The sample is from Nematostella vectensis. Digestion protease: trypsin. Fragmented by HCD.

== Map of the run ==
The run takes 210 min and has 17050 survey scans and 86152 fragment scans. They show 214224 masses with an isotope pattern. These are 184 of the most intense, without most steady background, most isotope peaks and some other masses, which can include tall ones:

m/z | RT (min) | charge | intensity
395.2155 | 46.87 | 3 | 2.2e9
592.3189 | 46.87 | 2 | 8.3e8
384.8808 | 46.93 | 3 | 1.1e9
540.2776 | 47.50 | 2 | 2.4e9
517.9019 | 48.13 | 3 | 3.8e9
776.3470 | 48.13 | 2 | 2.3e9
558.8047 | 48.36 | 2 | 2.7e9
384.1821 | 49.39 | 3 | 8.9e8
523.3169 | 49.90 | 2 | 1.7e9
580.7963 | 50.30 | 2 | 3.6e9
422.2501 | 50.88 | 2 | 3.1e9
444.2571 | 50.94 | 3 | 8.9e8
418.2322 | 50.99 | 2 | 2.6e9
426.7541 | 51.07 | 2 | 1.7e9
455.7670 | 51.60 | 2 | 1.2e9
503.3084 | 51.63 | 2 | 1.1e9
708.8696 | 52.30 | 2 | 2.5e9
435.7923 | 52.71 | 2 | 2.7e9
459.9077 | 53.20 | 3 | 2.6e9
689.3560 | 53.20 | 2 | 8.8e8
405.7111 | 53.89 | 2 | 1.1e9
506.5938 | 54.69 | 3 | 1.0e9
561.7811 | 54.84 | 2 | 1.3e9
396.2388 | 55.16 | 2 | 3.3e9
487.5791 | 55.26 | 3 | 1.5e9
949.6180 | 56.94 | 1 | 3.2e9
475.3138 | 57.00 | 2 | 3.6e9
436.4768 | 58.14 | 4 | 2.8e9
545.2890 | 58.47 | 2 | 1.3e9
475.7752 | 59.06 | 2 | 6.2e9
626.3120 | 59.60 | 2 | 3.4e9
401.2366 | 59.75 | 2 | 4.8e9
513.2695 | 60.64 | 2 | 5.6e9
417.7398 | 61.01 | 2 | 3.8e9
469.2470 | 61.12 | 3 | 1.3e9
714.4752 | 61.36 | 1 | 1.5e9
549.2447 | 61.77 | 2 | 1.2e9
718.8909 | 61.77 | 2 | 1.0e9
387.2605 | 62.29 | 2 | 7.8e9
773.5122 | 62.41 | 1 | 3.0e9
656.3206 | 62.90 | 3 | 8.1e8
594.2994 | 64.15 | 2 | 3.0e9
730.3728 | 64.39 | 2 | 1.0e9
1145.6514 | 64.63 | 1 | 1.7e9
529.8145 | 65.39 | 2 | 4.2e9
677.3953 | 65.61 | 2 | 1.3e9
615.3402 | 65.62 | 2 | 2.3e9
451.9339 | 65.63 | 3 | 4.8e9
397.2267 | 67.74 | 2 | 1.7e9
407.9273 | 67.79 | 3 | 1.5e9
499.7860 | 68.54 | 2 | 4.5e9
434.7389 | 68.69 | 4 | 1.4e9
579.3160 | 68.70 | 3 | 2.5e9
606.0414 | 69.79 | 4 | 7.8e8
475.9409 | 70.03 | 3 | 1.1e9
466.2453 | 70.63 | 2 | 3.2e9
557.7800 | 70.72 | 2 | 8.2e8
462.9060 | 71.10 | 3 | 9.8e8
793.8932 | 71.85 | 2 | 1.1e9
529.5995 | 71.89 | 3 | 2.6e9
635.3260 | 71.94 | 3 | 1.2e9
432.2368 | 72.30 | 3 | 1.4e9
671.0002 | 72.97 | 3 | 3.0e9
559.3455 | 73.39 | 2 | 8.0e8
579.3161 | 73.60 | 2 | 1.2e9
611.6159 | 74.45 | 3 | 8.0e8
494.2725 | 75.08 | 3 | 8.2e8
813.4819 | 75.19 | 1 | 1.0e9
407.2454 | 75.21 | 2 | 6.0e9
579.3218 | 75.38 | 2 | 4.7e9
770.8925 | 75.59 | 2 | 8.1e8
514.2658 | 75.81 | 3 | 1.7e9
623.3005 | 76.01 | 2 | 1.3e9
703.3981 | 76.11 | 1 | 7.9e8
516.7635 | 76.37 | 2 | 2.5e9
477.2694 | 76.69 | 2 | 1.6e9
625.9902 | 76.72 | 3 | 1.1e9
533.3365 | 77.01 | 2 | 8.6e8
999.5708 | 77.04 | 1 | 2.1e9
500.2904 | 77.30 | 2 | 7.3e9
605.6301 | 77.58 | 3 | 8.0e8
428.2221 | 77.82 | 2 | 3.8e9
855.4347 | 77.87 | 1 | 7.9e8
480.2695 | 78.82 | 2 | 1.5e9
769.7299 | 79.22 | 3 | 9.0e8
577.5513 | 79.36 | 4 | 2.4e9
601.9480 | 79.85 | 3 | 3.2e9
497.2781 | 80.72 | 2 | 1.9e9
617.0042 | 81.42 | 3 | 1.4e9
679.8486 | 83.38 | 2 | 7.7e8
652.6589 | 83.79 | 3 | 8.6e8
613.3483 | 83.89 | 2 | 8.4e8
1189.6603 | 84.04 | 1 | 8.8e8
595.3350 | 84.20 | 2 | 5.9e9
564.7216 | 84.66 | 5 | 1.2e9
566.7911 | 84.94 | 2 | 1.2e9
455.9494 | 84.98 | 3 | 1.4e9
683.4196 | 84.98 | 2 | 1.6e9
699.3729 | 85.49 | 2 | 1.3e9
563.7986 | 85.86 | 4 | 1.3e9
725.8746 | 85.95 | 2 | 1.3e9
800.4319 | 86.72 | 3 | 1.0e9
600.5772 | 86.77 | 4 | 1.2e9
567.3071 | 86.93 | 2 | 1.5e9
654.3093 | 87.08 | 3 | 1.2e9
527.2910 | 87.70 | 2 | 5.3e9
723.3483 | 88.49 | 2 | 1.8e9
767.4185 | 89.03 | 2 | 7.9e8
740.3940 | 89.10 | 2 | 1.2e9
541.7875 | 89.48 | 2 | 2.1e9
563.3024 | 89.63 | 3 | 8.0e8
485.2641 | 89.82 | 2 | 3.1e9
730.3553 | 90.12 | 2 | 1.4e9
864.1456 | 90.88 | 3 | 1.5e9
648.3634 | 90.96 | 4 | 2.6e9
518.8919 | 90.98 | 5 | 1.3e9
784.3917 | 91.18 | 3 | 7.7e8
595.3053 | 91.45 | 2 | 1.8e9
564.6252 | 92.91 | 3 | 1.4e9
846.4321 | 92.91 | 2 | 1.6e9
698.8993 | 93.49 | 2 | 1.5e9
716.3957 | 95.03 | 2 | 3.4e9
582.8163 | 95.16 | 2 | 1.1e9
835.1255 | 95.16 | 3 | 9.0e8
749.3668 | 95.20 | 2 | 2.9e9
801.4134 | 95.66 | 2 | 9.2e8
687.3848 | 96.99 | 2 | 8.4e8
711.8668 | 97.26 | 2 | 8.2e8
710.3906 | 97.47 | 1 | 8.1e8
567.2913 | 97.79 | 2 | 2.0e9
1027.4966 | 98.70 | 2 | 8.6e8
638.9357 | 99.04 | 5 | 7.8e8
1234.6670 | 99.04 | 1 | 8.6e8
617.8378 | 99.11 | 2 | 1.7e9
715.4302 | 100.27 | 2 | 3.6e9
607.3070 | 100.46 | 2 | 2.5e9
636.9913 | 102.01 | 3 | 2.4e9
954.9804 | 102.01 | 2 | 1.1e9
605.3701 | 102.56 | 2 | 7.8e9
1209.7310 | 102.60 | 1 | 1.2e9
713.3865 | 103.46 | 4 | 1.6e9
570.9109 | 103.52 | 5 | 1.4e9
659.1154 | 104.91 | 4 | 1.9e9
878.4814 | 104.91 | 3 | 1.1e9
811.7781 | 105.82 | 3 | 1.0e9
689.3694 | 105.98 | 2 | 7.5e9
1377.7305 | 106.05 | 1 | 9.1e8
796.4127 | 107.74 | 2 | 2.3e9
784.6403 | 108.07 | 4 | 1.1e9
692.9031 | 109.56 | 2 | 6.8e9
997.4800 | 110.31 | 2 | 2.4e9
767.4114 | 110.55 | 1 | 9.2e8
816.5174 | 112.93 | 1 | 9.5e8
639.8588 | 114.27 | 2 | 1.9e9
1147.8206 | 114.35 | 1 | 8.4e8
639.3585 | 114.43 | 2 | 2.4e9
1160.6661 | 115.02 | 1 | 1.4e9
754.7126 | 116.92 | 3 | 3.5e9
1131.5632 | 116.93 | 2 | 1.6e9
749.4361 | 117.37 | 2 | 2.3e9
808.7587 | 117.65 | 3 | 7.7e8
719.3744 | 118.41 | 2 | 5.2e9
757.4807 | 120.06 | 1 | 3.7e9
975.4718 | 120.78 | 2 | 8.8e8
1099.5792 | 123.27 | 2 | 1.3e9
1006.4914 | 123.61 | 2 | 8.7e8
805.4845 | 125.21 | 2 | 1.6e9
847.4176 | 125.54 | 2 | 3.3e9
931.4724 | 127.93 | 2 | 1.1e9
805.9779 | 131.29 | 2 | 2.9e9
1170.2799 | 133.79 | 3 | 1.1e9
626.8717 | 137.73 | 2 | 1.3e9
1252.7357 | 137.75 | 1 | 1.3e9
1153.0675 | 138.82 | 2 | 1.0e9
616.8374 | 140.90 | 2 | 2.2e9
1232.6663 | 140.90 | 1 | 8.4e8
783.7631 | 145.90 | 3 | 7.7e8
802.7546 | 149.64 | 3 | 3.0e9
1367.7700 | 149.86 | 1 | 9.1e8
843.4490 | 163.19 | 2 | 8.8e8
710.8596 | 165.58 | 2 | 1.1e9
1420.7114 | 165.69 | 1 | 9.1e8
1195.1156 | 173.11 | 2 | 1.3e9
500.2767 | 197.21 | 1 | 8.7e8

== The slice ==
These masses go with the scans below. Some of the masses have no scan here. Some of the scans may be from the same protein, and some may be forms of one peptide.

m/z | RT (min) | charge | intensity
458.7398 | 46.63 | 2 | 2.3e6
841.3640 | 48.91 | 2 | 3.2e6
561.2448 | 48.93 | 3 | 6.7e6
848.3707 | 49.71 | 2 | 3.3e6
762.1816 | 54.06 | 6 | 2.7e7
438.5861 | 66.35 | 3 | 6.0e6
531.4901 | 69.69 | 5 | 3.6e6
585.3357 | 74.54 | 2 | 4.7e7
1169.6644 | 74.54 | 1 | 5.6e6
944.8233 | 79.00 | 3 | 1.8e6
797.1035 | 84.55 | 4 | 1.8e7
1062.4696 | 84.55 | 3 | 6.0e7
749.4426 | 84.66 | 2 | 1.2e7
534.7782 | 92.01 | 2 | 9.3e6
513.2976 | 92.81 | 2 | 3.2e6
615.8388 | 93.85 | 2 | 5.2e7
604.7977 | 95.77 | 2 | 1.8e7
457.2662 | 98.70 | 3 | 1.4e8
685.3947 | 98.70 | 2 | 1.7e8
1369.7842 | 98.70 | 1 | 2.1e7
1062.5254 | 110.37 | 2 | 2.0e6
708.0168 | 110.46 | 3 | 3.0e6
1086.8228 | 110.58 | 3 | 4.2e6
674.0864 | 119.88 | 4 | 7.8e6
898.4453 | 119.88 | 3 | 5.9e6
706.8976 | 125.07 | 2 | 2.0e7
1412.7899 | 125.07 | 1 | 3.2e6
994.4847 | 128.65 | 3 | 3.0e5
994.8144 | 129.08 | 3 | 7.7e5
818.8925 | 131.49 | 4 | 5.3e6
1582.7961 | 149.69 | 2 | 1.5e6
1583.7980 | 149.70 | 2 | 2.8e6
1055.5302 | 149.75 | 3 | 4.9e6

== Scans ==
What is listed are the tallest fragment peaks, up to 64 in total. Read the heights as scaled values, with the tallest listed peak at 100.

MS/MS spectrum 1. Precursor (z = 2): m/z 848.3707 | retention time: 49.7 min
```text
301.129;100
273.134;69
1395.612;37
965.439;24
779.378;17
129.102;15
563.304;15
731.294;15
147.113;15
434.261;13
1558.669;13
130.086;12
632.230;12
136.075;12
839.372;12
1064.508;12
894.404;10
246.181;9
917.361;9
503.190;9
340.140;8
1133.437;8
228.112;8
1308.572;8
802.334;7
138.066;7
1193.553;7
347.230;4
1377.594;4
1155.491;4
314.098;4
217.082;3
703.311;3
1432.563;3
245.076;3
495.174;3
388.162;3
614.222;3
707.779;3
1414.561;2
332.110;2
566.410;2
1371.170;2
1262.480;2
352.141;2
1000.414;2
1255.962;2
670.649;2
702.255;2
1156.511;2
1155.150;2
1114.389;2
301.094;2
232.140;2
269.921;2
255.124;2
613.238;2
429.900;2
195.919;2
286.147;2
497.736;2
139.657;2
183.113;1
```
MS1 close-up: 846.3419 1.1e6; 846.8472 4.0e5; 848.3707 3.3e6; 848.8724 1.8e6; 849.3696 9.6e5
Annotated peaks: no assignments
Best candidate: no confident match

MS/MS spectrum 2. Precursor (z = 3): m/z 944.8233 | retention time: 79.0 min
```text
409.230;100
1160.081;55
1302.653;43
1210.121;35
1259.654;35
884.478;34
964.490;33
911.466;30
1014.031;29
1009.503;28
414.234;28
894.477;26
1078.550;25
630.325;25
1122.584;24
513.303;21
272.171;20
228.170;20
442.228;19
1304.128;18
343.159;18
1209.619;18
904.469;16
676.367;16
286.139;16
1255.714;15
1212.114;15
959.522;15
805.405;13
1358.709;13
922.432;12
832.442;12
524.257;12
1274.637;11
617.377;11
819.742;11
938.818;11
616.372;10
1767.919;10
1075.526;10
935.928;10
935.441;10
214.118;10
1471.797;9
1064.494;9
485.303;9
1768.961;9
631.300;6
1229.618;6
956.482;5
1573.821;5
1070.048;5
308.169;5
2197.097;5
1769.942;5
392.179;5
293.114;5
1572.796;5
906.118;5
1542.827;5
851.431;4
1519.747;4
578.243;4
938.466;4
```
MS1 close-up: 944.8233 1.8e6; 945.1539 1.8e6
Annotated peaks:
  228.170 b2
  272.171 y2
  286.139 int GEV
  293.114 int YE
  392.179 int EVY
  409.230 y3
  414.234 b4
  485.303 a5
  513.303 b5
  524.257 y4
  630.325 y10^2+
  676.367 b6
  805.405 b7
  884.478 y15^2+
  894.477 y7
  904.469 b8
  911.466 y23^3+
  938.818 precursor-NH3^3+
  964.490 y16^2+
  1009.503 y8
  1014.031 y17^2+
  1064.494 b9
  1070.048 y18-NH3^2+
  1078.550 y18^2+
  1122.584 y9
  1160.081 y19^2+
  1209.619 y20^2+
  1210.121 y20^2+ 13C
  1212.114 b21^2+
  1259.654 y10
  1302.653 y22^2+
  1358.709 y11
  1471.797 y12
  1542.827 y13
  1572.796 b14
  1767.919 y15
Best candidate: VKGEVYEVC(cam)PQALVHLDKLEDHPR via the M+1 peak
Match probability: 0.99
Other contenders: nothing close
Source protein: Gamma-glutamylcyclotransferase family protein (NEMVEDRAFT_v1g247277, A7STA6)

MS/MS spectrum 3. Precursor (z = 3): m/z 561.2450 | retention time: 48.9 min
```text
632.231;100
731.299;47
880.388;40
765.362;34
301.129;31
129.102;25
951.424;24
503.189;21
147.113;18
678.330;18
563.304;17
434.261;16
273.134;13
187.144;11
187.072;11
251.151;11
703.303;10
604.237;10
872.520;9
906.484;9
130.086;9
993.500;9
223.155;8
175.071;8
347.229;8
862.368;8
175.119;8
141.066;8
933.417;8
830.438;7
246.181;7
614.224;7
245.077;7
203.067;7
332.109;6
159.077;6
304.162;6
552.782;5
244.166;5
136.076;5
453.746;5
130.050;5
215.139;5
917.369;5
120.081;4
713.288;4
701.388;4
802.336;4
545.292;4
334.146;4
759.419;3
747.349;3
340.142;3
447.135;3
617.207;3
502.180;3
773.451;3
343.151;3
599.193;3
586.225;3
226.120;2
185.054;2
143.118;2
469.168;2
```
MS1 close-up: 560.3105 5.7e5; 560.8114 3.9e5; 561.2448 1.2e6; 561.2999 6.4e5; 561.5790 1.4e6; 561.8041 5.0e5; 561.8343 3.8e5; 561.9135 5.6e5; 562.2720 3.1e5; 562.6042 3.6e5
Annotated peaks:
  129.102 y1-H2O
  130.086 y1-NH3
  136.076 imm(Y)
  147.113 y1
  159.077 int AD-CO
  175.071 int SD-CO
  185.054 int SD-H2O
  187.072 int AD
  203.067 int SD
  245.077 int DE
  246.181 y2
  273.134 a2
  301.129 b2
  332.109 int SDE
  347.229 y3
  434.261 y4
  447.135 int DSDE
  503.189 b4
  545.292 y5-H2O
  563.304 y5
  604.237 a5
  614.224 b5-H2O
  632.231 b5
  678.330 y6
  703.303 a6
  713.288 b6-H2O
  731.299 b6
  747.349 y7-H2O
  765.362 y7
  802.336 b7
  880.388 y8
  917.369 b8
  933.417 y9-H2O
  951.424 y9
Best candidate: HYSDEVADSDESTVK
Match probability: 0.99
Other contenders: nothing close
Source protein: Proteasome subunit alpha type (NEMVEDRAFT_v1g179894, A7RMQ8)

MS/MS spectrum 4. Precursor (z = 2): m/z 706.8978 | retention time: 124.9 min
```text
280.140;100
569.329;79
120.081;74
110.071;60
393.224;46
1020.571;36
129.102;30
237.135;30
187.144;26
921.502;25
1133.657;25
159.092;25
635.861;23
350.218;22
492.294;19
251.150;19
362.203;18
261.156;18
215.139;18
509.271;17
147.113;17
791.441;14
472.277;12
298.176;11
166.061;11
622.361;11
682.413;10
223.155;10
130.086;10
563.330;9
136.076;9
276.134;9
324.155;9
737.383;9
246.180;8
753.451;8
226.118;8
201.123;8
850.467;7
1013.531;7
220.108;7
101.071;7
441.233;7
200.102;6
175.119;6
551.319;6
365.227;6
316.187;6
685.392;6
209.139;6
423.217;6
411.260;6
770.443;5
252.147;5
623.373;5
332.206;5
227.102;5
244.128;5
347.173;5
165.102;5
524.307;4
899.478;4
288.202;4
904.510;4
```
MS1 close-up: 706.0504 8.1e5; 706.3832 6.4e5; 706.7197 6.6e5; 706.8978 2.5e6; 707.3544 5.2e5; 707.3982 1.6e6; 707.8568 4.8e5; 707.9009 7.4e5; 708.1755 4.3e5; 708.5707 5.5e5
Annotated peaks:
  110.071 imm(H)
  120.081 imm(F)
  129.102 y1-H2O
  130.086 y1-NH3
  147.113 y1
  223.155 int HL-CO
  244.128 y2-NH3
  251.150 int HL
  252.147 a2
  261.156 y2
  280.140 b2
  350.218 int HLV
  362.203 y3
  365.227 a3
  393.224 b3
  492.294 b4
  509.271 y4
  563.330 b5
  622.361 y5
  635.861 y11^2+
  737.383 y6
  791.441 b7
  850.467 y7
  921.502 y8
  1020.571 y9
  1133.657 y10
Best candidate: (carb)-VHLVALDIFTNK
Match probability: 0.90
Other contenders: nothing close
Source protein: Eukaryotic translation initiation factor 5A (NEMVEDRAFT_v1g176002, A7T0N1)

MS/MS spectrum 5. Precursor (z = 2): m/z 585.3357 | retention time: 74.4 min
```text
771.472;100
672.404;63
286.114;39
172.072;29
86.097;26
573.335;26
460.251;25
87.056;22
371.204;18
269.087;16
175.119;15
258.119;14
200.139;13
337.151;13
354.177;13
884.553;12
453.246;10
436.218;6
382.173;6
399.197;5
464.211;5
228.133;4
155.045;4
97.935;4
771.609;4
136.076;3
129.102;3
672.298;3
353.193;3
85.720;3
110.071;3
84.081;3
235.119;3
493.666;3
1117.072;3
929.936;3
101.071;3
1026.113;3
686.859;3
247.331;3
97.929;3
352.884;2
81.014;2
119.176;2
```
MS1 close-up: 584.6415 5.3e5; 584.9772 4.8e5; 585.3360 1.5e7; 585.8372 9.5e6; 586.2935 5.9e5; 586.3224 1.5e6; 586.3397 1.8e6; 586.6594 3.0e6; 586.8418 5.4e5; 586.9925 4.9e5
Annotated peaks:
  86.097 imm(L/I)
  87.056 imm(N)
  155.045 b2-NH3
  172.072 b2
  175.119 y1
  200.139 int NI-CO
  228.133 int NI
  258.119 a3
  269.087 b3-NH3
  286.114 b3
  371.204 a4
  382.173 b4-NH3
  399.197 b4
  460.251 y4
  573.335 y5
  672.404 y6
  771.472 y7
  884.553 y8
Best candidate: GNNIVVLGVER
Match probability: 0.99
Other contenders: nothing close
Source protein: Proteasome subunit alpha type (NEMVEDRAFT_v1g179894, A7RMQ8)

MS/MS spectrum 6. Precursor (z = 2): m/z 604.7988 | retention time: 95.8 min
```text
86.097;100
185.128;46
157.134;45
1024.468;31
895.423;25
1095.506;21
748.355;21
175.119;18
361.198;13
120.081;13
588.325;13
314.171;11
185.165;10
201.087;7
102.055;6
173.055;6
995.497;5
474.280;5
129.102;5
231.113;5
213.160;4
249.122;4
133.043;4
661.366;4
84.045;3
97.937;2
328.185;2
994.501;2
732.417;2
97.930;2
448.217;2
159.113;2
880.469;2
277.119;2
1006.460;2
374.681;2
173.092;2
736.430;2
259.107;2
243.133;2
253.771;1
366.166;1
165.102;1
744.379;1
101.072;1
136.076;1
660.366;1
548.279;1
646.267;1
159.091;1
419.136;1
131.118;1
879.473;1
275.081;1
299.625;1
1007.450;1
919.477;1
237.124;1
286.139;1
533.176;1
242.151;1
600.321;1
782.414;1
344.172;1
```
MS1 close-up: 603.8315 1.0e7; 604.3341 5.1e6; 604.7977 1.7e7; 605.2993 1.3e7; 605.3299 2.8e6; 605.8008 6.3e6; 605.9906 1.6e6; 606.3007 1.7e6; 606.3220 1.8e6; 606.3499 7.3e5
Annotated peaks:
  84.045 imm(E-H2O)
  86.097 imm(L/I)
  102.055 imm(E)
  120.081 imm(F)
  133.043 imm(C(cam))
  157.134 a2
  159.091 imm(W)
  173.092 int AE-CO
  175.119 y1
  185.128 b2
  201.087 int AE
  249.122 int EF-CO
  259.107 int EF-H2O
  275.081 int C(cam)N
  277.119 int EF
  314.171 b3
  344.172 y2-NH3
  361.198 y2
  366.166 y5-NH3^2+
  374.681 y5^2+
  448.217 y6^2+
  474.280 y3
  588.325 y4
  748.355 y5
  895.423 y6
  1006.460 y7-H2O
  1024.468 y7
  1095.506 y8
Best candidate: IAEFC(cam)NLWR
Match probability: 0.99
Other contenders: nothing close
Source protein: alpha-galactosidase (NEMVEDRAFT_v1g220553, A7T0R0)

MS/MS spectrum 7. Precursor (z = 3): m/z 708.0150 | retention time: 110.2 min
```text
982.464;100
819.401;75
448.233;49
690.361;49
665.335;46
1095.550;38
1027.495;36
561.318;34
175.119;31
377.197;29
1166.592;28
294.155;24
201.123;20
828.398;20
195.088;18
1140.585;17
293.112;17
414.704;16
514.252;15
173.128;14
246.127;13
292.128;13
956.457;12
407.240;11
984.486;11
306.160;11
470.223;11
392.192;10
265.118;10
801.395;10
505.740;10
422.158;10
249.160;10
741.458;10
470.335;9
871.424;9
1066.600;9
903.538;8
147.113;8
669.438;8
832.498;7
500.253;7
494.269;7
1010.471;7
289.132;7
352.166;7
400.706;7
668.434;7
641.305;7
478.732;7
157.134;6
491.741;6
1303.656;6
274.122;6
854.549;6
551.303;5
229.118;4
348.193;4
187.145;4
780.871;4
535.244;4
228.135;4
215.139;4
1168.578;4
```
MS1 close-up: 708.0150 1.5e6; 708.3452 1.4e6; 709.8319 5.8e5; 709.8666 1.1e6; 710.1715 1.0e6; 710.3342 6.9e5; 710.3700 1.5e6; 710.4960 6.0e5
Annotated peaks:
  173.128 int LS-CO
  175.119 y1
  195.088 b2
  201.123 int LS
  265.118 int YE-CO
  274.122 int AAM
  289.132 y2-NH3
  292.128 int YQ
  293.112 int YE
  294.155 b3
  306.160 y2
  348.193 int ALY
  377.197 y3
  407.240 b4
  414.704 b8^2+
  422.158 int YEE
  448.233 y4
  470.223 b9-NH3^2+
  478.732 b9^2+
  491.741 y8^2+
  494.269 b5
  505.740 b10-NH3^2+
  514.252 b10^2+
  561.318 y5
  665.335 b7
  690.361 y6
  801.395 y7-H2O
  819.401 y7
  828.398 b8
  956.457 b9
  982.464 y8
  1010.471 b10-NH3
  1027.495 b10
  1095.550 y9
  1140.585 b11
  1166.592 y10
  1303.656 b12
Best candidate: GHVLSGNYQALYEEIAAMR
Match probability: 0.99
Other contenders: nothing close
Source protein: Deoxyribose-phosphate aldolase (NEMVEDRAFT_v1g235129, A7S9A2)

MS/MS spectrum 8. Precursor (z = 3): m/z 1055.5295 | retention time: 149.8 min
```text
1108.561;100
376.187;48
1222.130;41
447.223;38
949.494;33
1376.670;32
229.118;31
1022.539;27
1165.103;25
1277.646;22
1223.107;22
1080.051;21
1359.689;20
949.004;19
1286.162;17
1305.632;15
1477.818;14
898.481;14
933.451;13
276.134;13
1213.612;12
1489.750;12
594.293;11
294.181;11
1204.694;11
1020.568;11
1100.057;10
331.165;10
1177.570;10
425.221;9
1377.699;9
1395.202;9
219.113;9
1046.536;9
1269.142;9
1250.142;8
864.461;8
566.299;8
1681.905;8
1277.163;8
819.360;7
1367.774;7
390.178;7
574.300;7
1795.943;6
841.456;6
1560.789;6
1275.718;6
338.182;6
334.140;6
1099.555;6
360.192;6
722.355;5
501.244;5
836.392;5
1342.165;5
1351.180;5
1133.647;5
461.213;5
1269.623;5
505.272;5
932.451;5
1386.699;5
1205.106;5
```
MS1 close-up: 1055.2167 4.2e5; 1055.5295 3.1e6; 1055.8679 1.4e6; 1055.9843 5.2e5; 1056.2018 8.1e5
Annotated peaks:
  219.113 int FA
  229.118 b2
  276.134 int FQ
  294.181 y2
  376.187 b3
  390.178 int FQN
  425.221 y3
  447.223 b4
  461.213 int AFQN
  566.299 a5
  594.293 b5
  722.355 b6
  819.360 b7-NH3
  836.392 b7
  841.456 y16^2+
  864.461 y8
  898.481 y17^2+
  932.451 b8-NH3
  949.004 y18^2+
  1020.568 y9
  1022.539 y19^2+
  1080.051 y20^2+
  1099.555 y21-H2O^2+
  1100.057 y21-NH3^2+
  1108.561 y21^2+
  1133.647 y10
  1165.103 y22^2+
  1204.694 y11
  1213.612 y23-NH3^2+
  1222.130 y23^2+
  1269.623 b24-H2O^2+
  1275.718 y12
  1277.163 y24-H2O^2+
  1277.646 y24-NH3^2+
  1286.162 y24^2+
  1305.632 b25-NH3^2+
  1351.180 y25-NH3^2+
  1359.689 y25^2+
  1386.699 y26-NH3^2+
  1395.202 y26^2+
  1477.818 y14
  1681.905 y16
  1795.943 y17
Best candidate: DLFAFQNLGDFTNGFTTAAIRPTGALMFK
Match probability: 0.99
Other contenders: nothing close
Source protein: alpha-galactosidase (NEMVEDRAFT_v1g220553, A7T0R0)

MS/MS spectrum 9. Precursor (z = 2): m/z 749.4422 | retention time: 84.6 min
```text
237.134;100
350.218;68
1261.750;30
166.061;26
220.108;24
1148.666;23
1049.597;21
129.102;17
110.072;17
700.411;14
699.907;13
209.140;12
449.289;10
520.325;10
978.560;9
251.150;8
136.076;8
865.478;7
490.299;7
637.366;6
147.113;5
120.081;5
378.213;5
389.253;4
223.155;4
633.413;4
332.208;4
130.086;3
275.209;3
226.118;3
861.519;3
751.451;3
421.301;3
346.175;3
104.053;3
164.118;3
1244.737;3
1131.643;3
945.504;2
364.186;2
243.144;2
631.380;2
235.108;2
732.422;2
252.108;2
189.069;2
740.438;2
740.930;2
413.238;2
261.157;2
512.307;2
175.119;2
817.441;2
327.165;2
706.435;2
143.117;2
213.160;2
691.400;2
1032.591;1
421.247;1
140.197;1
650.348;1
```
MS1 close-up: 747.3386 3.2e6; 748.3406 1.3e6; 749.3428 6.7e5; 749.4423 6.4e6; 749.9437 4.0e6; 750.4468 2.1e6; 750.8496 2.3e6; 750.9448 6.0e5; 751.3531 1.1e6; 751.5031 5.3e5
Annotated peaks:
  110.072 imm(H)
  120.081 imm(F)
  129.102 y1-H2O
  130.086 y1-NH3
  147.113 y1
  209.140 a2
  213.160 int LV
  223.155 int HL-CO
  237.134 b2
  243.144 int NK
  251.150 int HL
  261.157 int IF
  275.209 y2
  332.208 b3-H2O
  350.218 b3
  389.253 y3
  413.238 int ALDI
  449.289 b4
  490.299 y4
  520.325 b5
  631.380 y11^2+
  633.413 b6
  637.366 y5
  691.400 y12-NH3^2+
  699.907 y12^2+
  700.411 y12^2+ 13C
  740.438 precursor-H2O^2+
  740.930 precursor-NH3^2+
  861.519 b8
  865.478 y7
  978.560 y8
  1049.597 y9
  1131.643 y10-NH3
  1148.666 y10
  1261.750 y11
Best candidate: VHLVALDIFTNKK
Match probability: 0.99
Other contenders: nothing close
Source protein: Eukaryotic translation initiation factor 5A (NEMVEDRAFT_v1g176002, A7T0N1)

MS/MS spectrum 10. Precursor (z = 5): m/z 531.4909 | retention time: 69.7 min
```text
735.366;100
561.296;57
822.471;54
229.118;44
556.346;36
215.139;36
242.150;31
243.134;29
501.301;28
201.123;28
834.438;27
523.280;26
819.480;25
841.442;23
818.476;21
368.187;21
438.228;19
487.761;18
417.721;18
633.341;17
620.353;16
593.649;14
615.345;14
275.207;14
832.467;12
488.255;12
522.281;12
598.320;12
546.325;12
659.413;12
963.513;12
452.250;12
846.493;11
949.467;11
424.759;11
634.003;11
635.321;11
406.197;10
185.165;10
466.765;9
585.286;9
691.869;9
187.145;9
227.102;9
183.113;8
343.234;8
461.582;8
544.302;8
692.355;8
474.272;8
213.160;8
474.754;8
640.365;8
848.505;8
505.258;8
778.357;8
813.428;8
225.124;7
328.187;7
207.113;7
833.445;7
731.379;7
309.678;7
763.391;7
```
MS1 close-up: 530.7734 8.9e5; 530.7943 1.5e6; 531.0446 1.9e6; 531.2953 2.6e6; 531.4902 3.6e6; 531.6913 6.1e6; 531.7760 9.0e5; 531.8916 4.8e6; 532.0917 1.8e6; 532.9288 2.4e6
Annotated peaks:
  242.150 y4-H2O^2+
  275.207 y2
  309.678 b6^2+
  438.228 b9^2+
  461.582 b14^3+
  487.761 b10^2+
  501.301 y4
  544.302 b11^2+
  561.296 b17^3+
  593.649 b18^3+
  598.320 y5-NH3
  615.345 y5
  691.869 b14^2+
  841.442 b17^2+
  963.513 b19^2+
Best candidate: RPGGIHGAEVLGTHLEGPFINPEKK
Match probability: 0.90
Other contenders: nothing close
Source protein: N-acetylglucosamine-6-phosphate deacetylase (NEMVEDRAFT_v1g168601, A7SBC9)

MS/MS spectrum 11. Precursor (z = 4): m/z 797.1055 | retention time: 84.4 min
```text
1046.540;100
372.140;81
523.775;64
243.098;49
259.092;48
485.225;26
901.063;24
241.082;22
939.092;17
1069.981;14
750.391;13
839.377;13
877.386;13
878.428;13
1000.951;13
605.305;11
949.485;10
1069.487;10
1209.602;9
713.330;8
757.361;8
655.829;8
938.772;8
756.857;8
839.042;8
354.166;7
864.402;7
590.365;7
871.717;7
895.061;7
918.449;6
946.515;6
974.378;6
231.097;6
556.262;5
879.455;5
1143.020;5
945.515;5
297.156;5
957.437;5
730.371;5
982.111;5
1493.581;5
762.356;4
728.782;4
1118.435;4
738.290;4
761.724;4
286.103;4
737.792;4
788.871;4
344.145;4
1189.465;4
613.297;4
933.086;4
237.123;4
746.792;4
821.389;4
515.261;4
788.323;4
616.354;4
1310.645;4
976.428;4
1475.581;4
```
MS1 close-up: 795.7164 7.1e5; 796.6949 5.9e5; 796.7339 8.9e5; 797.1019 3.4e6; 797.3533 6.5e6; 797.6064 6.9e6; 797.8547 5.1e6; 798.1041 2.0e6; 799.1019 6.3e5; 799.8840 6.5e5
Annotated peaks:
  231.097 int TE
  241.082 int EE-H2O
  243.098 b2
  259.092 int EE
  297.156 int PAQ
  344.145 a3
  372.140 b3
  485.225 b4
  515.261 y9-NH3^2+
  523.775 y9^2+
  556.262 b5
  590.365 y5
  605.305 y10^2+
  655.829 y11^2+
  750.391 y6
  756.857 y13^2+
  757.361 y13^2+ 13C
  839.042 y23^3+
  839.377 y23^3+ 13C
  864.402 y16^2+
  877.386 y24^3+
  901.063 y25^3+
  949.485 y8
  957.437 y18^2+
  1000.951 y19^2+
  1046.540 y9
  1069.487 y20^2+
  1069.981 y20^2+ 13C
  1143.020 y21^2+
  1209.602 y10
  1310.645 y11
Best candidate: (ac)-AEELADTEFHSGESGASDTYPAQC(cam)SSLRK
Match probability: 0.99
Other contenders: nothing close
Source protein: Eukaryotic translation initiation factor 5A (NEMVEDRAFT_v1g176002, A7T0N1)

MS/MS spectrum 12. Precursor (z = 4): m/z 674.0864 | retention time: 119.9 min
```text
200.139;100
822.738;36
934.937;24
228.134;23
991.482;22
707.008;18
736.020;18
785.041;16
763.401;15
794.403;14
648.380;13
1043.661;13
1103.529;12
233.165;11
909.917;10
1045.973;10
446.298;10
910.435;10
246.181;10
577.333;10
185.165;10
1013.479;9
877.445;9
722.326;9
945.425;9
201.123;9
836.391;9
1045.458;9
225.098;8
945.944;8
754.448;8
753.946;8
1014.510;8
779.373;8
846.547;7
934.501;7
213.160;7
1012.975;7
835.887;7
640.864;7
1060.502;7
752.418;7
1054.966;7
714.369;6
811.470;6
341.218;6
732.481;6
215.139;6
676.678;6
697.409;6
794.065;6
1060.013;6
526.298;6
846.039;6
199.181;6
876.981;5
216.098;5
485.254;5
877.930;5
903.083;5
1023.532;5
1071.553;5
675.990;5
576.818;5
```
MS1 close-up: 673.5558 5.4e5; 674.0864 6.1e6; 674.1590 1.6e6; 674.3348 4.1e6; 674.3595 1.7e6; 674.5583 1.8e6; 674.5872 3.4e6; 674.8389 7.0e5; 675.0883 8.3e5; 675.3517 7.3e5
Annotated peaks:
  185.165 int LV-CO
  200.139 a2
  201.123 int SL
  213.160 int LV
  215.139 y4-NH3^2+
  225.098 int SH
  228.134 b2
  246.181 y2
  341.218 b3
  446.298 y4
  485.254 int LFSH
  577.333 y5
  648.380 y6
  707.008 y18^3+
  736.020 y19^3+
  763.401 y7
  785.041 y20^3+
  822.738 y21^3+
  835.887 b14^2+
  836.391 b14^2+ 13C
  934.937 y16^2+
  991.482 y17^2+
  1060.013 y18^2+
  1103.529 y19^2+
Best candidate: NILFSHLDENERSDIFDAMSLVK
Match probability: 0.99
Other contenders: nothing close
Source protein: Cyclic nucleotide-binding domain-containing protein (NEMVEDRAFT_v1g83866, A7RJW7)

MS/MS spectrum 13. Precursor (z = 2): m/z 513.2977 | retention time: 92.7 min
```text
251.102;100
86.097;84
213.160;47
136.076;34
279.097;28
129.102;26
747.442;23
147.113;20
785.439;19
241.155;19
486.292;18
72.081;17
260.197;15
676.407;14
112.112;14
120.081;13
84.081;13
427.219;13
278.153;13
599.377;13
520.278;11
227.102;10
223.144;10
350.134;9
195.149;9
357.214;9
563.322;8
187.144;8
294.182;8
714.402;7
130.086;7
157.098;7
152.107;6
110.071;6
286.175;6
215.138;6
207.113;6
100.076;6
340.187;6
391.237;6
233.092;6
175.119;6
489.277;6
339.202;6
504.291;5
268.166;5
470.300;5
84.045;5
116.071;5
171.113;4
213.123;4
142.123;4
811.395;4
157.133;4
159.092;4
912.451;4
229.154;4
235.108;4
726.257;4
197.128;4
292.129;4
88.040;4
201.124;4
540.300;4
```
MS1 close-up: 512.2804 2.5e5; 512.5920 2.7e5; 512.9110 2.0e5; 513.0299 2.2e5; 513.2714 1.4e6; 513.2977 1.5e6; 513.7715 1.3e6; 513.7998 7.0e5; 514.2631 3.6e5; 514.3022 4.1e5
Annotated peaks: no assignments
Best candidate: not identified

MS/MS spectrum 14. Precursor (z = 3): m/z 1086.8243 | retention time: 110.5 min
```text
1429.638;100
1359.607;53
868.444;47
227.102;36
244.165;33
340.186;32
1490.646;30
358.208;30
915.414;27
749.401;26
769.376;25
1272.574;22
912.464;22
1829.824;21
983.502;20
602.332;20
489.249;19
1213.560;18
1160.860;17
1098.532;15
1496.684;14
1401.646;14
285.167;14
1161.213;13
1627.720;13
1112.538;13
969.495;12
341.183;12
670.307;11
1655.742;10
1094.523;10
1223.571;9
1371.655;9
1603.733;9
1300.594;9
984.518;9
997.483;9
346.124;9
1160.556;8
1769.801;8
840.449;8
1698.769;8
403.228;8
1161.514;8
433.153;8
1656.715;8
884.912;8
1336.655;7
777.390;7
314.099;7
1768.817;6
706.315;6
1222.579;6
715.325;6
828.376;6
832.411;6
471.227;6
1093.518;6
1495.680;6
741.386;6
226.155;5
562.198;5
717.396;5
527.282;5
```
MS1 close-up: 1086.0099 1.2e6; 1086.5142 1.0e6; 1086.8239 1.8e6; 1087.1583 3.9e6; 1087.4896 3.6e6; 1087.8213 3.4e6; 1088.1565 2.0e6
Annotated peaks:
  226.155 y2-H2O
  227.102 int EP
  244.165 y2
  285.167 b2
  340.186 int PEL
  341.183 y3-NH3
  346.124 int TED
  358.208 y3
  433.153 int TEDS
  471.227 int PELM
  489.249 y4
  602.332 y5
  670.307 b5
  706.315 b12-H2O^2+
  715.325 b12^2+
  741.386 a6
  749.401 y6
  769.376 b6
  828.376 b14^2+
  840.449 a7
  868.444 b7
  884.912 b15^2+
  912.464 y7
  915.414 y15^2+
  969.495 b8
  983.502 y8
  1094.523 y9-H2O
  1098.532 b9
  1112.538 y9
  1213.560 b10
  1272.574 y10
  1300.594 b11
  1359.607 y11
  1401.646 a12
  1429.638 b12
  1490.646 y12
  1603.733 y13
  1655.742 b14
  1768.817 b15
  1829.824 y15
Best candidate: RQPC(cam)QVVTEDSEPELMSC(cam)EAYFLMNPK
Match probability: 0.99
Other contenders: nothing close
Source protein: Gamma-glutamylcyclotransferase family protein (NEMVEDRAFT_v1g247277, A7STA6)

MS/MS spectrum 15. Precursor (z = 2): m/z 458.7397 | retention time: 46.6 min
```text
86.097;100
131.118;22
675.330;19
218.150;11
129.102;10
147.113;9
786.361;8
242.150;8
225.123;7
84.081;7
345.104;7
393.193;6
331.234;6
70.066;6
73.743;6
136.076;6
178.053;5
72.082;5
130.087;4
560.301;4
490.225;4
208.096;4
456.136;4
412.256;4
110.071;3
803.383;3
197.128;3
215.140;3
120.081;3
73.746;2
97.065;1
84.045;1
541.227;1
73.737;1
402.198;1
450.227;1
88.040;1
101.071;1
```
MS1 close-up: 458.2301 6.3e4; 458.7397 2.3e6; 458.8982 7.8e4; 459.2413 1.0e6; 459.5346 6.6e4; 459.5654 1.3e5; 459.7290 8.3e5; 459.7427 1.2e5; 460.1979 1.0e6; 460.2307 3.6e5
Annotated peaks:
  84.045 imm(Q-NH3)
  84.081 imm(K-NH3)
  86.097 imm(L/I)
  88.040 imm(D)
  101.071 imm(Q)
  129.102 y1-H2O
  130.087 y1-NH3
  147.113 y1
  218.150 y2
  225.123 b2-NH3
  242.150 b2
  331.234 y3
  345.104 int DND
  393.193 y7-H2O^2+
  402.198 y7^2+
  450.227 precursor-NH3^2+
  560.301 y5
  675.330 y6
  786.361 y7-NH3
  803.383 y7
Best candidate: LQDNDIAK
Match probability: 0.99
Other contenders: nothing close
Source protein: Eukaryotic translation initiation factor 5A (NEMVEDRAFT_v1g176002, A7T0N1)

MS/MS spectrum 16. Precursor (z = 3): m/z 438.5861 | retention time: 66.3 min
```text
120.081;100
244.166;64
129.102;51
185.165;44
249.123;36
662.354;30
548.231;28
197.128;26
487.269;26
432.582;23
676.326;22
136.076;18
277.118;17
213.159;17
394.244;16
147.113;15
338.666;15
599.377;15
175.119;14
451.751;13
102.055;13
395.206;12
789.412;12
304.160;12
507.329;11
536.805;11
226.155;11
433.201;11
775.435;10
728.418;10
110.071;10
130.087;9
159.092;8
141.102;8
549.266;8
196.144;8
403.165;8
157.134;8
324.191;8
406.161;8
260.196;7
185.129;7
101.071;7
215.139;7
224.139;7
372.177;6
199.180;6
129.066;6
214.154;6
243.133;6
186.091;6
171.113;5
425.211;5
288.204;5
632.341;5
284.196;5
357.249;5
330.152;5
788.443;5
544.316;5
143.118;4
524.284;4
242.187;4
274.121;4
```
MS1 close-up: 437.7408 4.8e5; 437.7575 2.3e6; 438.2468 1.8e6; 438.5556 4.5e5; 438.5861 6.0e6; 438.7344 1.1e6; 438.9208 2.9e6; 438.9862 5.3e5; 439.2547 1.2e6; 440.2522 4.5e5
Annotated peaks:
  101.071 a1
  102.055 imm(E)
  175.119 y1
  214.154 a2
  224.139 b2-H2O
  284.196 int LVA
  304.160 y2
  324.191 b3-NH3
  330.152 y5-NH3^2+
  338.666 y5^2+
  394.244 b4-H2O
  395.206 y6^2+
  432.582 precursor-H2O^3+
  433.201 y3
  451.751 y7^2+
  487.269 y8^2+
  507.329 b5-H2O
  536.805 y9^2+
  548.231 y4
  676.326 y5
  789.412 y6
Best candidate: QLVALLKDEER
Match probability: 0.99
Other contenders: nothing close
Source protein: ENTH domain-containing protein (NEMVEDRAFT_v1g118171, A7SH59)

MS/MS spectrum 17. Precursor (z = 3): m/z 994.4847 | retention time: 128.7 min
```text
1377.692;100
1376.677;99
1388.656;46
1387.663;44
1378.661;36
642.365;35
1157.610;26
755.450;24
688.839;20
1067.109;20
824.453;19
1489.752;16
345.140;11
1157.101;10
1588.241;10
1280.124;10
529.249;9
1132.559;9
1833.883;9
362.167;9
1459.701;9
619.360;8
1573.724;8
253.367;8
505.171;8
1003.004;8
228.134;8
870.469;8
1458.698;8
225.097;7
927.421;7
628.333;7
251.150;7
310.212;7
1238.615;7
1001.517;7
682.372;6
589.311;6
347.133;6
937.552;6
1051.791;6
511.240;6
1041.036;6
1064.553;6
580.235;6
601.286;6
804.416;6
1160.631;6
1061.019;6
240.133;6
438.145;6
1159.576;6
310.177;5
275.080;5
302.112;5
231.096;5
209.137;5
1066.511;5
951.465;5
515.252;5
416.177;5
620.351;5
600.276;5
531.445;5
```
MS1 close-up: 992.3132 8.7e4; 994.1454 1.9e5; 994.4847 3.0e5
Annotated peaks:
  231.096 b2
  310.212 int PLV
  345.140 b3
  438.145 int NC(cam)Y
  505.171 b4
  642.365 y6
  688.839 y12^2+
  755.450 y7
  870.469 y8
  1001.517 y9
  1132.559 y10
  1157.101 y22^2+
  1157.610 y22^2+ 13C
  1238.615 y23^2+
  1376.677 y12
  1377.692 y12 13C
  1489.752 y13
  1833.883 y17
Best candidate: TENC(cam)YPLVVASDAAIPFMMDIPGKGQR via the M+1 peak
Match probability: 0.90
Other contenders: nothing close
Source protein: Gamma-glutamylcyclotransferase family protein (NEMVEDRAFT_v1g247277, A7STA6)

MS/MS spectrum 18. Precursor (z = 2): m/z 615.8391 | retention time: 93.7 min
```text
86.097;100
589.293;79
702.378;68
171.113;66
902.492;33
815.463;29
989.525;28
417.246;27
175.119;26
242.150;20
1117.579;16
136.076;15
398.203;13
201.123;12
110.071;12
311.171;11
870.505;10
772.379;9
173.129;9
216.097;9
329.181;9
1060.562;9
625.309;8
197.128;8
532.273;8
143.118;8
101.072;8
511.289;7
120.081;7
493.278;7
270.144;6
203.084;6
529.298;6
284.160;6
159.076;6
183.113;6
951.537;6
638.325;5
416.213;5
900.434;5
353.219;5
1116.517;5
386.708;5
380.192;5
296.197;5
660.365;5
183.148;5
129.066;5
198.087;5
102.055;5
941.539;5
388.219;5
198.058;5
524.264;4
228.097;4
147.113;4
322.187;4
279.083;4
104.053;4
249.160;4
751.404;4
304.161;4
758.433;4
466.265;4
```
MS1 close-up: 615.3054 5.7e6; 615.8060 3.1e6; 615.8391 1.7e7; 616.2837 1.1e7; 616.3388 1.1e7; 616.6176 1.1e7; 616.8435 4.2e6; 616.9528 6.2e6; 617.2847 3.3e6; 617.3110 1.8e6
Annotated peaks:
  86.097 imm(L/I)
  101.072 int GA-CO
  102.055 imm(E)
  129.066 int GA
  143.118 a2
  159.076 int AS
  171.113 b2
  173.129 int SL-CO
  175.119 y1
  183.113 int SL-H2O
  198.087 int GAS-H2O
  201.123 int SL
  216.097 int GAS
  242.150 b3
  304.161 y2
  311.171 b4-H2O
  329.181 b4
  388.219 a5
  398.203 b5-H2O
  416.213 b5
  417.246 y3
  511.289 b6-H2O
  529.298 b6
  532.273 y4
  589.293 y5
  702.378 y6
  815.463 y7
  902.492 y8
  989.525 y9
  1060.562 y10
  1117.579 y11
Best candidate: LGASSLLGDIER
Match probability: 0.99
Other contenders: nothing close
Source protein: Deoxyribose-phosphate aldolase (NEMVEDRAFT_v1g235129, A7S9A2)

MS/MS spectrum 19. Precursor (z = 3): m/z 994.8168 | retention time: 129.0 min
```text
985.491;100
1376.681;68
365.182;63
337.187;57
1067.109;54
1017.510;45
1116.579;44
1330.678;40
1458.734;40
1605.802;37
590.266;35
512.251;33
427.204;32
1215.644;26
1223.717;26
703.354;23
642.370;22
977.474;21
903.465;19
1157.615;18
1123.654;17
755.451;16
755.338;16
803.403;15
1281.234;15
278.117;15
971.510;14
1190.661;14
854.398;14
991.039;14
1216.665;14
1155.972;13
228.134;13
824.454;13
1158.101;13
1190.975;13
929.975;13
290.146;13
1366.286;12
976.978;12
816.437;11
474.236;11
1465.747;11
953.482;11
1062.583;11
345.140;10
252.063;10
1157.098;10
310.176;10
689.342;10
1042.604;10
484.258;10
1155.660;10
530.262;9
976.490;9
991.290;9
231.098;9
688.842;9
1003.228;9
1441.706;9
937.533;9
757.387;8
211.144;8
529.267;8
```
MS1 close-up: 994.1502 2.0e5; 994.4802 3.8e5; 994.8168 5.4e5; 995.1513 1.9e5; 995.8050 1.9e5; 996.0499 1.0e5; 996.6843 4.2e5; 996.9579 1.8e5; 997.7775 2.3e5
Annotated peaks:
  231.098 b2
  345.140 b3
  642.370 y6
  688.842 y12^2+
  689.342 y12^2+ 13C
  755.451 y7
  1157.098 y22^2+
  1376.681 y12
Best candidate: TENC(cam)YPLVVASDAAIPFMMDIPGKGQR via the M+2 peak
Match probability: 0.90
Other contenders: nothing close
Source protein: Gamma-glutamylcyclotransferase family protein (NEMVEDRAFT_v1g247277, A7STA6)

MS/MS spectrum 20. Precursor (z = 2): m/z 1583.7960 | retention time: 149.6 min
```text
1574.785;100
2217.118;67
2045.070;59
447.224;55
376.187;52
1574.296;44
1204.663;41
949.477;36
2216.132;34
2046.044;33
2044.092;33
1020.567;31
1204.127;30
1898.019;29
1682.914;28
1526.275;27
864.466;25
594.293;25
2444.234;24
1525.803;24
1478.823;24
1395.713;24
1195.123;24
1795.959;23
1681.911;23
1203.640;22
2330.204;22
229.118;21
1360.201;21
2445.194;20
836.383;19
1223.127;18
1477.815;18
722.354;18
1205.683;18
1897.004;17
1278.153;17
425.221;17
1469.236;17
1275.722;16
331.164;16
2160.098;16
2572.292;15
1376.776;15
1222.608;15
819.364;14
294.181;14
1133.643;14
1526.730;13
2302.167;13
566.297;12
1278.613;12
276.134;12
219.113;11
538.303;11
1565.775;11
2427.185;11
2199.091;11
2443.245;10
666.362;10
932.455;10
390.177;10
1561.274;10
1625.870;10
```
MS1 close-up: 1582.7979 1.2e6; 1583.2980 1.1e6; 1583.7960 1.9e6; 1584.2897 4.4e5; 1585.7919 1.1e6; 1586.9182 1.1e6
Annotated peaks:
  219.113 int FA
  229.118 b2
  276.134 int FQ
  294.181 y2
  376.187 b3
  390.177 int FQN
  425.221 y3
  447.224 b4
  538.303 y4
  566.297 a5
  594.293 b5
  666.362 y6
  722.354 b6
  819.364 b7-NH3
  836.383 b7
  864.466 y8
  932.455 b8-NH3
  949.477 b8
  1020.567 y9
  1133.643 y10
  1204.663 y11
  1222.608 y23^2+
  1275.722 y12
  1278.153 y24-NH3^2+
  1360.201 y25^2+
  1376.776 y13
  1395.713 y26^2+
  1469.236 y27^2+
  1477.815 y14
  1478.823 y14 13C
  1525.803 y28^2+
  1574.296 precursor-H2O^2+
  1574.785 precursor-NH3^2+
  1681.911 y16
  1682.914 y16 13C
  1898.019 y18
  2045.070 y19
  2160.098 y20
  2199.091 y21-H2O
  2217.118 y21
  2330.204 y22
  2427.185 y23-NH3
  2444.234 y23
  2572.292 y24
Best candidate: DLFAFQNLGDFTN(deam)GFTTAAIRPTGALMFK via the M+1 peak
Match probability: 0.90
Other contenders: nothing close
Source protein: alpha-galactosidase (NEMVEDRAFT_v1g220553, A7T0R0)

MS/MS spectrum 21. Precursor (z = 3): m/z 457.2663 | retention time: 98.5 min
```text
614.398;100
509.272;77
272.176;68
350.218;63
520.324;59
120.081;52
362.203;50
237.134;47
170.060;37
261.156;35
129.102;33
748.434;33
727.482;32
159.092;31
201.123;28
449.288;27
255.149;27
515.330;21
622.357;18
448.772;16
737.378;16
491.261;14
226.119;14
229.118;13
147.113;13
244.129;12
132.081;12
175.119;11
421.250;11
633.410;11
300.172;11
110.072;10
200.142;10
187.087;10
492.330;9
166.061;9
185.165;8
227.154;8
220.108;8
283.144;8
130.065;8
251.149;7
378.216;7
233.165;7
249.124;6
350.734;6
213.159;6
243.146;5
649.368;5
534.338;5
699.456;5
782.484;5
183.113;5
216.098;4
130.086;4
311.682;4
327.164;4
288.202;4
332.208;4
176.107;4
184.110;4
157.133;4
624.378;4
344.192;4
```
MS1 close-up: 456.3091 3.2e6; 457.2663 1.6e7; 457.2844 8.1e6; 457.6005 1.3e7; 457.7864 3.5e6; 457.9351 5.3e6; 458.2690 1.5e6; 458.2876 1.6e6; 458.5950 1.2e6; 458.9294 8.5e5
Against scan 4, this peptide measures about 43.00 Da lighter. The peaks in common include that scan's y1, y2, y3, y4, y5 and y6. Moved by the same mass: that scan's b2 to 237.134, b3 to 350.218, b4 to 449.288, b5 to 520.324, b7 to 748.434.
Annotated peaks:
  110.072 imm(H)
  120.081 imm(F)
  129.102 y1-H2O
  130.086 y1-NH3
  147.113 y1
  185.165 int LV-CO
  201.123 int LD-CO
  213.159 int LV
  216.098 int TN
  229.118 int LD
  237.134 b2
  243.146 y2-H2O
  244.129 y2-NH3
  249.124 int FT
  251.149 int HL
  261.156 y2
  311.682 y5^2+
  332.208 b3-H2O
  344.192 y3-H2O
  350.218 b3
  362.203 y3
  449.288 b4
  491.261 y4-H2O
  492.330 a5
  509.272 y4
  520.324 b5
  622.357 y5
  633.410 b6
  737.378 y6
  748.434 b7
Best candidate: VHLVALDIFTNK
Match probability: 0.99
Other contenders: nothing close
Source protein: Eukaryotic translation initiation factor 5A (NEMVEDRAFT_v1g176002, A7T0N1)

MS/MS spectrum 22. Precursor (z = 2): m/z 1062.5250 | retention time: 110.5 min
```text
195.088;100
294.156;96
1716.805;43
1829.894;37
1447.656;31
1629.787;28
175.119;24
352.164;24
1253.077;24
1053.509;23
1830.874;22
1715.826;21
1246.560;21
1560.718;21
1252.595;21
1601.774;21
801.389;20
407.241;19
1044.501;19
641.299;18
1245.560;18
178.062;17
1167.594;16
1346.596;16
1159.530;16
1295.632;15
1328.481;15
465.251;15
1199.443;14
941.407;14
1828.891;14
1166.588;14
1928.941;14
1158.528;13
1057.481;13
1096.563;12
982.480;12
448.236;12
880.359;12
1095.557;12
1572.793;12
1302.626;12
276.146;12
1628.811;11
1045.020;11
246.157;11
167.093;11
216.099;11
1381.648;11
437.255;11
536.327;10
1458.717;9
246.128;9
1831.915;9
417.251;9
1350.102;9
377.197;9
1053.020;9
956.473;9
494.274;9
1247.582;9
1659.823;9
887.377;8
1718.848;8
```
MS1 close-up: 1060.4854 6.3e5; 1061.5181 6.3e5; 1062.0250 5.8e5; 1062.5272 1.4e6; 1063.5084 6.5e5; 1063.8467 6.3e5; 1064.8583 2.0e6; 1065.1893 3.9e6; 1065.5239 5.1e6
Annotated peaks:
  167.093 a2
  175.119 y1
  195.088 b2
  276.146 b3-H2O
  294.156 b3
  377.197 y3
  407.241 b4
  437.255 int HVLS
  448.236 y4
  494.274 b5
  801.389 y7-H2O
  956.473 y17-NH3^2+
  982.480 y8
  1053.020 precursor-H2O^2+
  1053.509 precursor-NH3^2+
  1095.557 y9
  1096.563 y9 13C
  1166.588 y10
  1167.594 y10 13C
  1295.632 y11
  1458.717 y12
  1629.787 y14
  1716.805 y15
  1829.894 y16
  1928.941 y17
Best candidate: GHVLSGNYQ(deam)ALYEEIAAMR via the M+1 peak
Match probability: 0.55
Other contenders: GHVLSGNYQALYEEIAAMR via the M+2 peak, 0.35
The 1 Da shift has two readings: isotope or deamidation.
Source protein: Deoxyribose-phosphate aldolase (NEMVEDRAFT_v1g235129, A7S9A2)

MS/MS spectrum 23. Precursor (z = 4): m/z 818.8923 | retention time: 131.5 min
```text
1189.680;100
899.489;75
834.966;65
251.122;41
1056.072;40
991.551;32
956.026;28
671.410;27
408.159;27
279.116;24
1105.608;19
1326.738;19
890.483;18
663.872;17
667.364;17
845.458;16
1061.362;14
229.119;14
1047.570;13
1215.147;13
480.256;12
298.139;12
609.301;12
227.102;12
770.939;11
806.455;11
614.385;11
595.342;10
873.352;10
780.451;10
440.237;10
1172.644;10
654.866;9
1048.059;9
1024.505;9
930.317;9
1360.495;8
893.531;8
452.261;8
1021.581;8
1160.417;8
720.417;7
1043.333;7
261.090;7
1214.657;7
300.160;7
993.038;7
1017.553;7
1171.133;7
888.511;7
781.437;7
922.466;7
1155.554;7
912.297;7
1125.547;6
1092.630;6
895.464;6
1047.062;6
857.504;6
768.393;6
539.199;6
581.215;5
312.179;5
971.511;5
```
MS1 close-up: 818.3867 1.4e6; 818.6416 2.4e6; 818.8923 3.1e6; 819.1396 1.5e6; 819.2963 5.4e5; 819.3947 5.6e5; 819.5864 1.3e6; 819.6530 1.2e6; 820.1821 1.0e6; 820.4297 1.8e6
Annotated peaks:
  229.119 int VE
  251.122 a2
  261.090 int ME
  279.116 b2
  312.179 y2
  408.159 b3
  440.237 y3
  539.199 b4
  595.342 y10^2+
  663.872 y11^2+
  667.364 y5
  720.417 y12^2+
  770.939 y13^2+
  780.451 y6
  806.455 y14^2+
  834.966 y15^2+
  890.483 y16-H2O^2+
  893.531 y7
  899.489 y16^2+
  912.297 b8-H2O
  930.317 b8
  956.026 y17^2+
  991.551 y18^2+
  1021.581 y8
  1043.333 b9-H2O
  1047.062 y19-H2O^2+
  1047.570 y19-NH3^2+
  1056.072 y19^2+
  1061.362 b9
  1092.630 y9
  1105.608 y20^2+
  1160.417 b10
  1171.133 y21^2+
  1172.644 y10-NH3
  1189.680 y10
  1326.738 y11
  1360.495 b12
Best candidate: FMEMSGC(cam)SMVEAIEGATLHPAQLLNIQHR via the M+2 peak
Match probability: 0.99
Other contenders: nothing close
Source protein: N-acetylglucosamine-6-phosphate deacetylase (NEMVEDRAFT_v1g168601, A7SBC9)

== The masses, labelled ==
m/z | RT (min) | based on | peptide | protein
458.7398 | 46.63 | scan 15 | LQDNDIAK | Eukaryotic translation initiation factor 5A (A7T0N1)
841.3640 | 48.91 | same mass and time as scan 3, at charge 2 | HYSDEVADSDESTVK | Proteasome subunit alpha type (A7RMQ8)
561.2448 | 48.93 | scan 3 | HYSDEVADSDESTVK | Proteasome subunit alpha type (A7RMQ8)
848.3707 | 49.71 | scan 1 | unknown | -
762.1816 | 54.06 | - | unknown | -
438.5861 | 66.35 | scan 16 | QLVALLKDEER | ENTH domain-containing protein (A7SH59)
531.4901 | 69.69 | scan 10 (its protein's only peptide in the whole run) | RPGGIHGAEVLGTHLEGPFINPEKK | N-acetylglucosamine-6-phosphate deacetylase (A7SBC9) (rests on one peptide)
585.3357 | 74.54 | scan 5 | GNNIVVLGVER | Proteasome subunit alpha type (A7RMQ8)
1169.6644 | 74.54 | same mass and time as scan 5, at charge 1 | GNNIVVLGVER | Proteasome subunit alpha type (A7RMQ8)
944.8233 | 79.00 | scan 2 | VKGEVYEVC(cam)PQALVHLDKLEDHPR via the M+1 peak | Gamma-glutamylcyclotransferase family protein (A7STA6)
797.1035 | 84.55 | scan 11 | (ac)-AEELADTEFHSGESGASDTYPAQC(cam)SSLRK | Eukaryotic translation initiation factor 5A (A7T0N1)
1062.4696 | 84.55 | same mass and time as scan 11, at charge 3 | (ac)-AEELADTEFHSGESGASDTYPAQC(cam)SSLRK | Eukaryotic translation initiation factor 5A (A7T0N1)
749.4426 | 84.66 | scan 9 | VHLVALDIFTNKK | Eukaryotic translation initiation factor 5A (A7T0N1)
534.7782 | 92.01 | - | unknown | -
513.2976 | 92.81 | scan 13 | unknown | -
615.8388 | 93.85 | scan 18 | LGASSLLGDIER | Deoxyribose-phosphate aldolase (A7S9A2)
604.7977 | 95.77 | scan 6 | IAEFC(cam)NLWR | alpha-galactosidase (A7T0R0)
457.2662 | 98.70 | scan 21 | VHLVALDIFTNK | Eukaryotic translation initiation factor 5A (A7T0N1)
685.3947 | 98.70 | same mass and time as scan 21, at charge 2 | VHLVALDIFTNK | Eukaryotic translation initiation factor 5A (A7T0N1)
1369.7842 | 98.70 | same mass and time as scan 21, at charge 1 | VHLVALDIFTNK | Eukaryotic translation initiation factor 5A (A7T0N1)
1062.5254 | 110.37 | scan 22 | GHVLSGNYQ(deam)ALYEEIAAMR via the M+1 peak (uncertain) | Deoxyribose-phosphate aldolase (A7S9A2)
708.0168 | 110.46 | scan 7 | GHVLSGNYQALYEEIAAMR | Deoxyribose-phosphate aldolase (A7S9A2)
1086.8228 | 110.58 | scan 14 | RQPC(cam)QVVTEDSEPELMSC(cam)EAYFLMNPK | Gamma-glutamylcyclotransferase family protein (A7STA6)
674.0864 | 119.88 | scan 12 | NILFSHLDENERSDIFDAMSLVK | Cyclic nucleotide-binding domain-containing protein (A7RJW7)
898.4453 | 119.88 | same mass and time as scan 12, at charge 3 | NILFSHLDENERSDIFDAMSLVK | Cyclic nucleotide-binding domain-containing protein (A7RJW7)
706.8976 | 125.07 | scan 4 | (carb)-VHLVALDIFTNK | Eukaryotic translation initiation factor 5A (A7T0N1)
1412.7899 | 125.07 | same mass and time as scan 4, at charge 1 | (carb)-VHLVALDIFTNK | Eukaryotic translation initiation factor 5A (A7T0N1)
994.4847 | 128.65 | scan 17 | TENC(cam)YPLVVASDAAIPFMMDIPGKGQR via the M+1 peak | Gamma-glutamylcyclotransferase family protein (A7STA6)
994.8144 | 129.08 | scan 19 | TENC(cam)YPLVVASDAAIPFMMDIPGKGQR via the M+2 peak | Gamma-glutamylcyclotransferase family protein (A7STA6)
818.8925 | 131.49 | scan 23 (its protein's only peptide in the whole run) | FMEMSGC(cam)SMVEAIEGATLHPAQLLNIQHR via the M+2 peak | N-acetylglucosamine-6-phosphate deacetylase (A7SBC9) (rests on one peptide)
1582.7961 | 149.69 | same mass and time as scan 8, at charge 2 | DLFAFQNLGDFTNGFTTAAIRPTGALMFK | alpha-galactosidase (A7T0R0)
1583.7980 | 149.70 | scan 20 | DLFAFQNLGDFTN(deam)GFTTAAIRPTGALMFK via the M+1 peak | alpha-galactosidase (A7T0R0)
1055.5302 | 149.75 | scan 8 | DLFAFQNLGDFTNGFTTAAIRPTGALMFK | alpha-galactosidase (A7T0R0)

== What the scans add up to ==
- Scans 2, 14, 17 and 19: 3 peptides of Gamma-glutamylcyclotransferase family protein (NEMVEDRAFT_v1g247277, A7STA6). These scans cover residues 39-89 and 93-119 of its 159 residues.
- Scans 3 and 5: 2 peptides of Proteasome subunit alpha type (NEMVEDRAFT_v1g179894, A7RMQ8). These scans cover residues 39-49 and 177-191 of its 255 residues.
- Scans 4, 9, 11, 15 and 21: 4 peptides of Eukaryotic translation initiation factor 5A (NEMVEDRAFT_v1g176002, A7T0N1). These scans cover residues 2-30, 59-71 and 118-125 of its 160 residues.
- Scans 6, 8 and 20: 2 peptides of alpha-galactosidase (NEMVEDRAFT_v1g220553, A7T0R0). These scans cover residues 6-14 and 156-184 of its 190 residues.
- Scans 7, 18 and 22: 2 peptides of Deoxyribose-phosphate aldolase (NEMVEDRAFT_v1g235129, A7S9A2). These scans cover residues 164-182 and 291-302 of its 321 residues.
- Scans 10 and 23: 2 peptides of N-acetylglucosamine-6-phosphate deacetylase (NEMVEDRAFT_v1g168601, A7SBC9). These scans cover residues 120-144 and 332-360 of its 417 residues.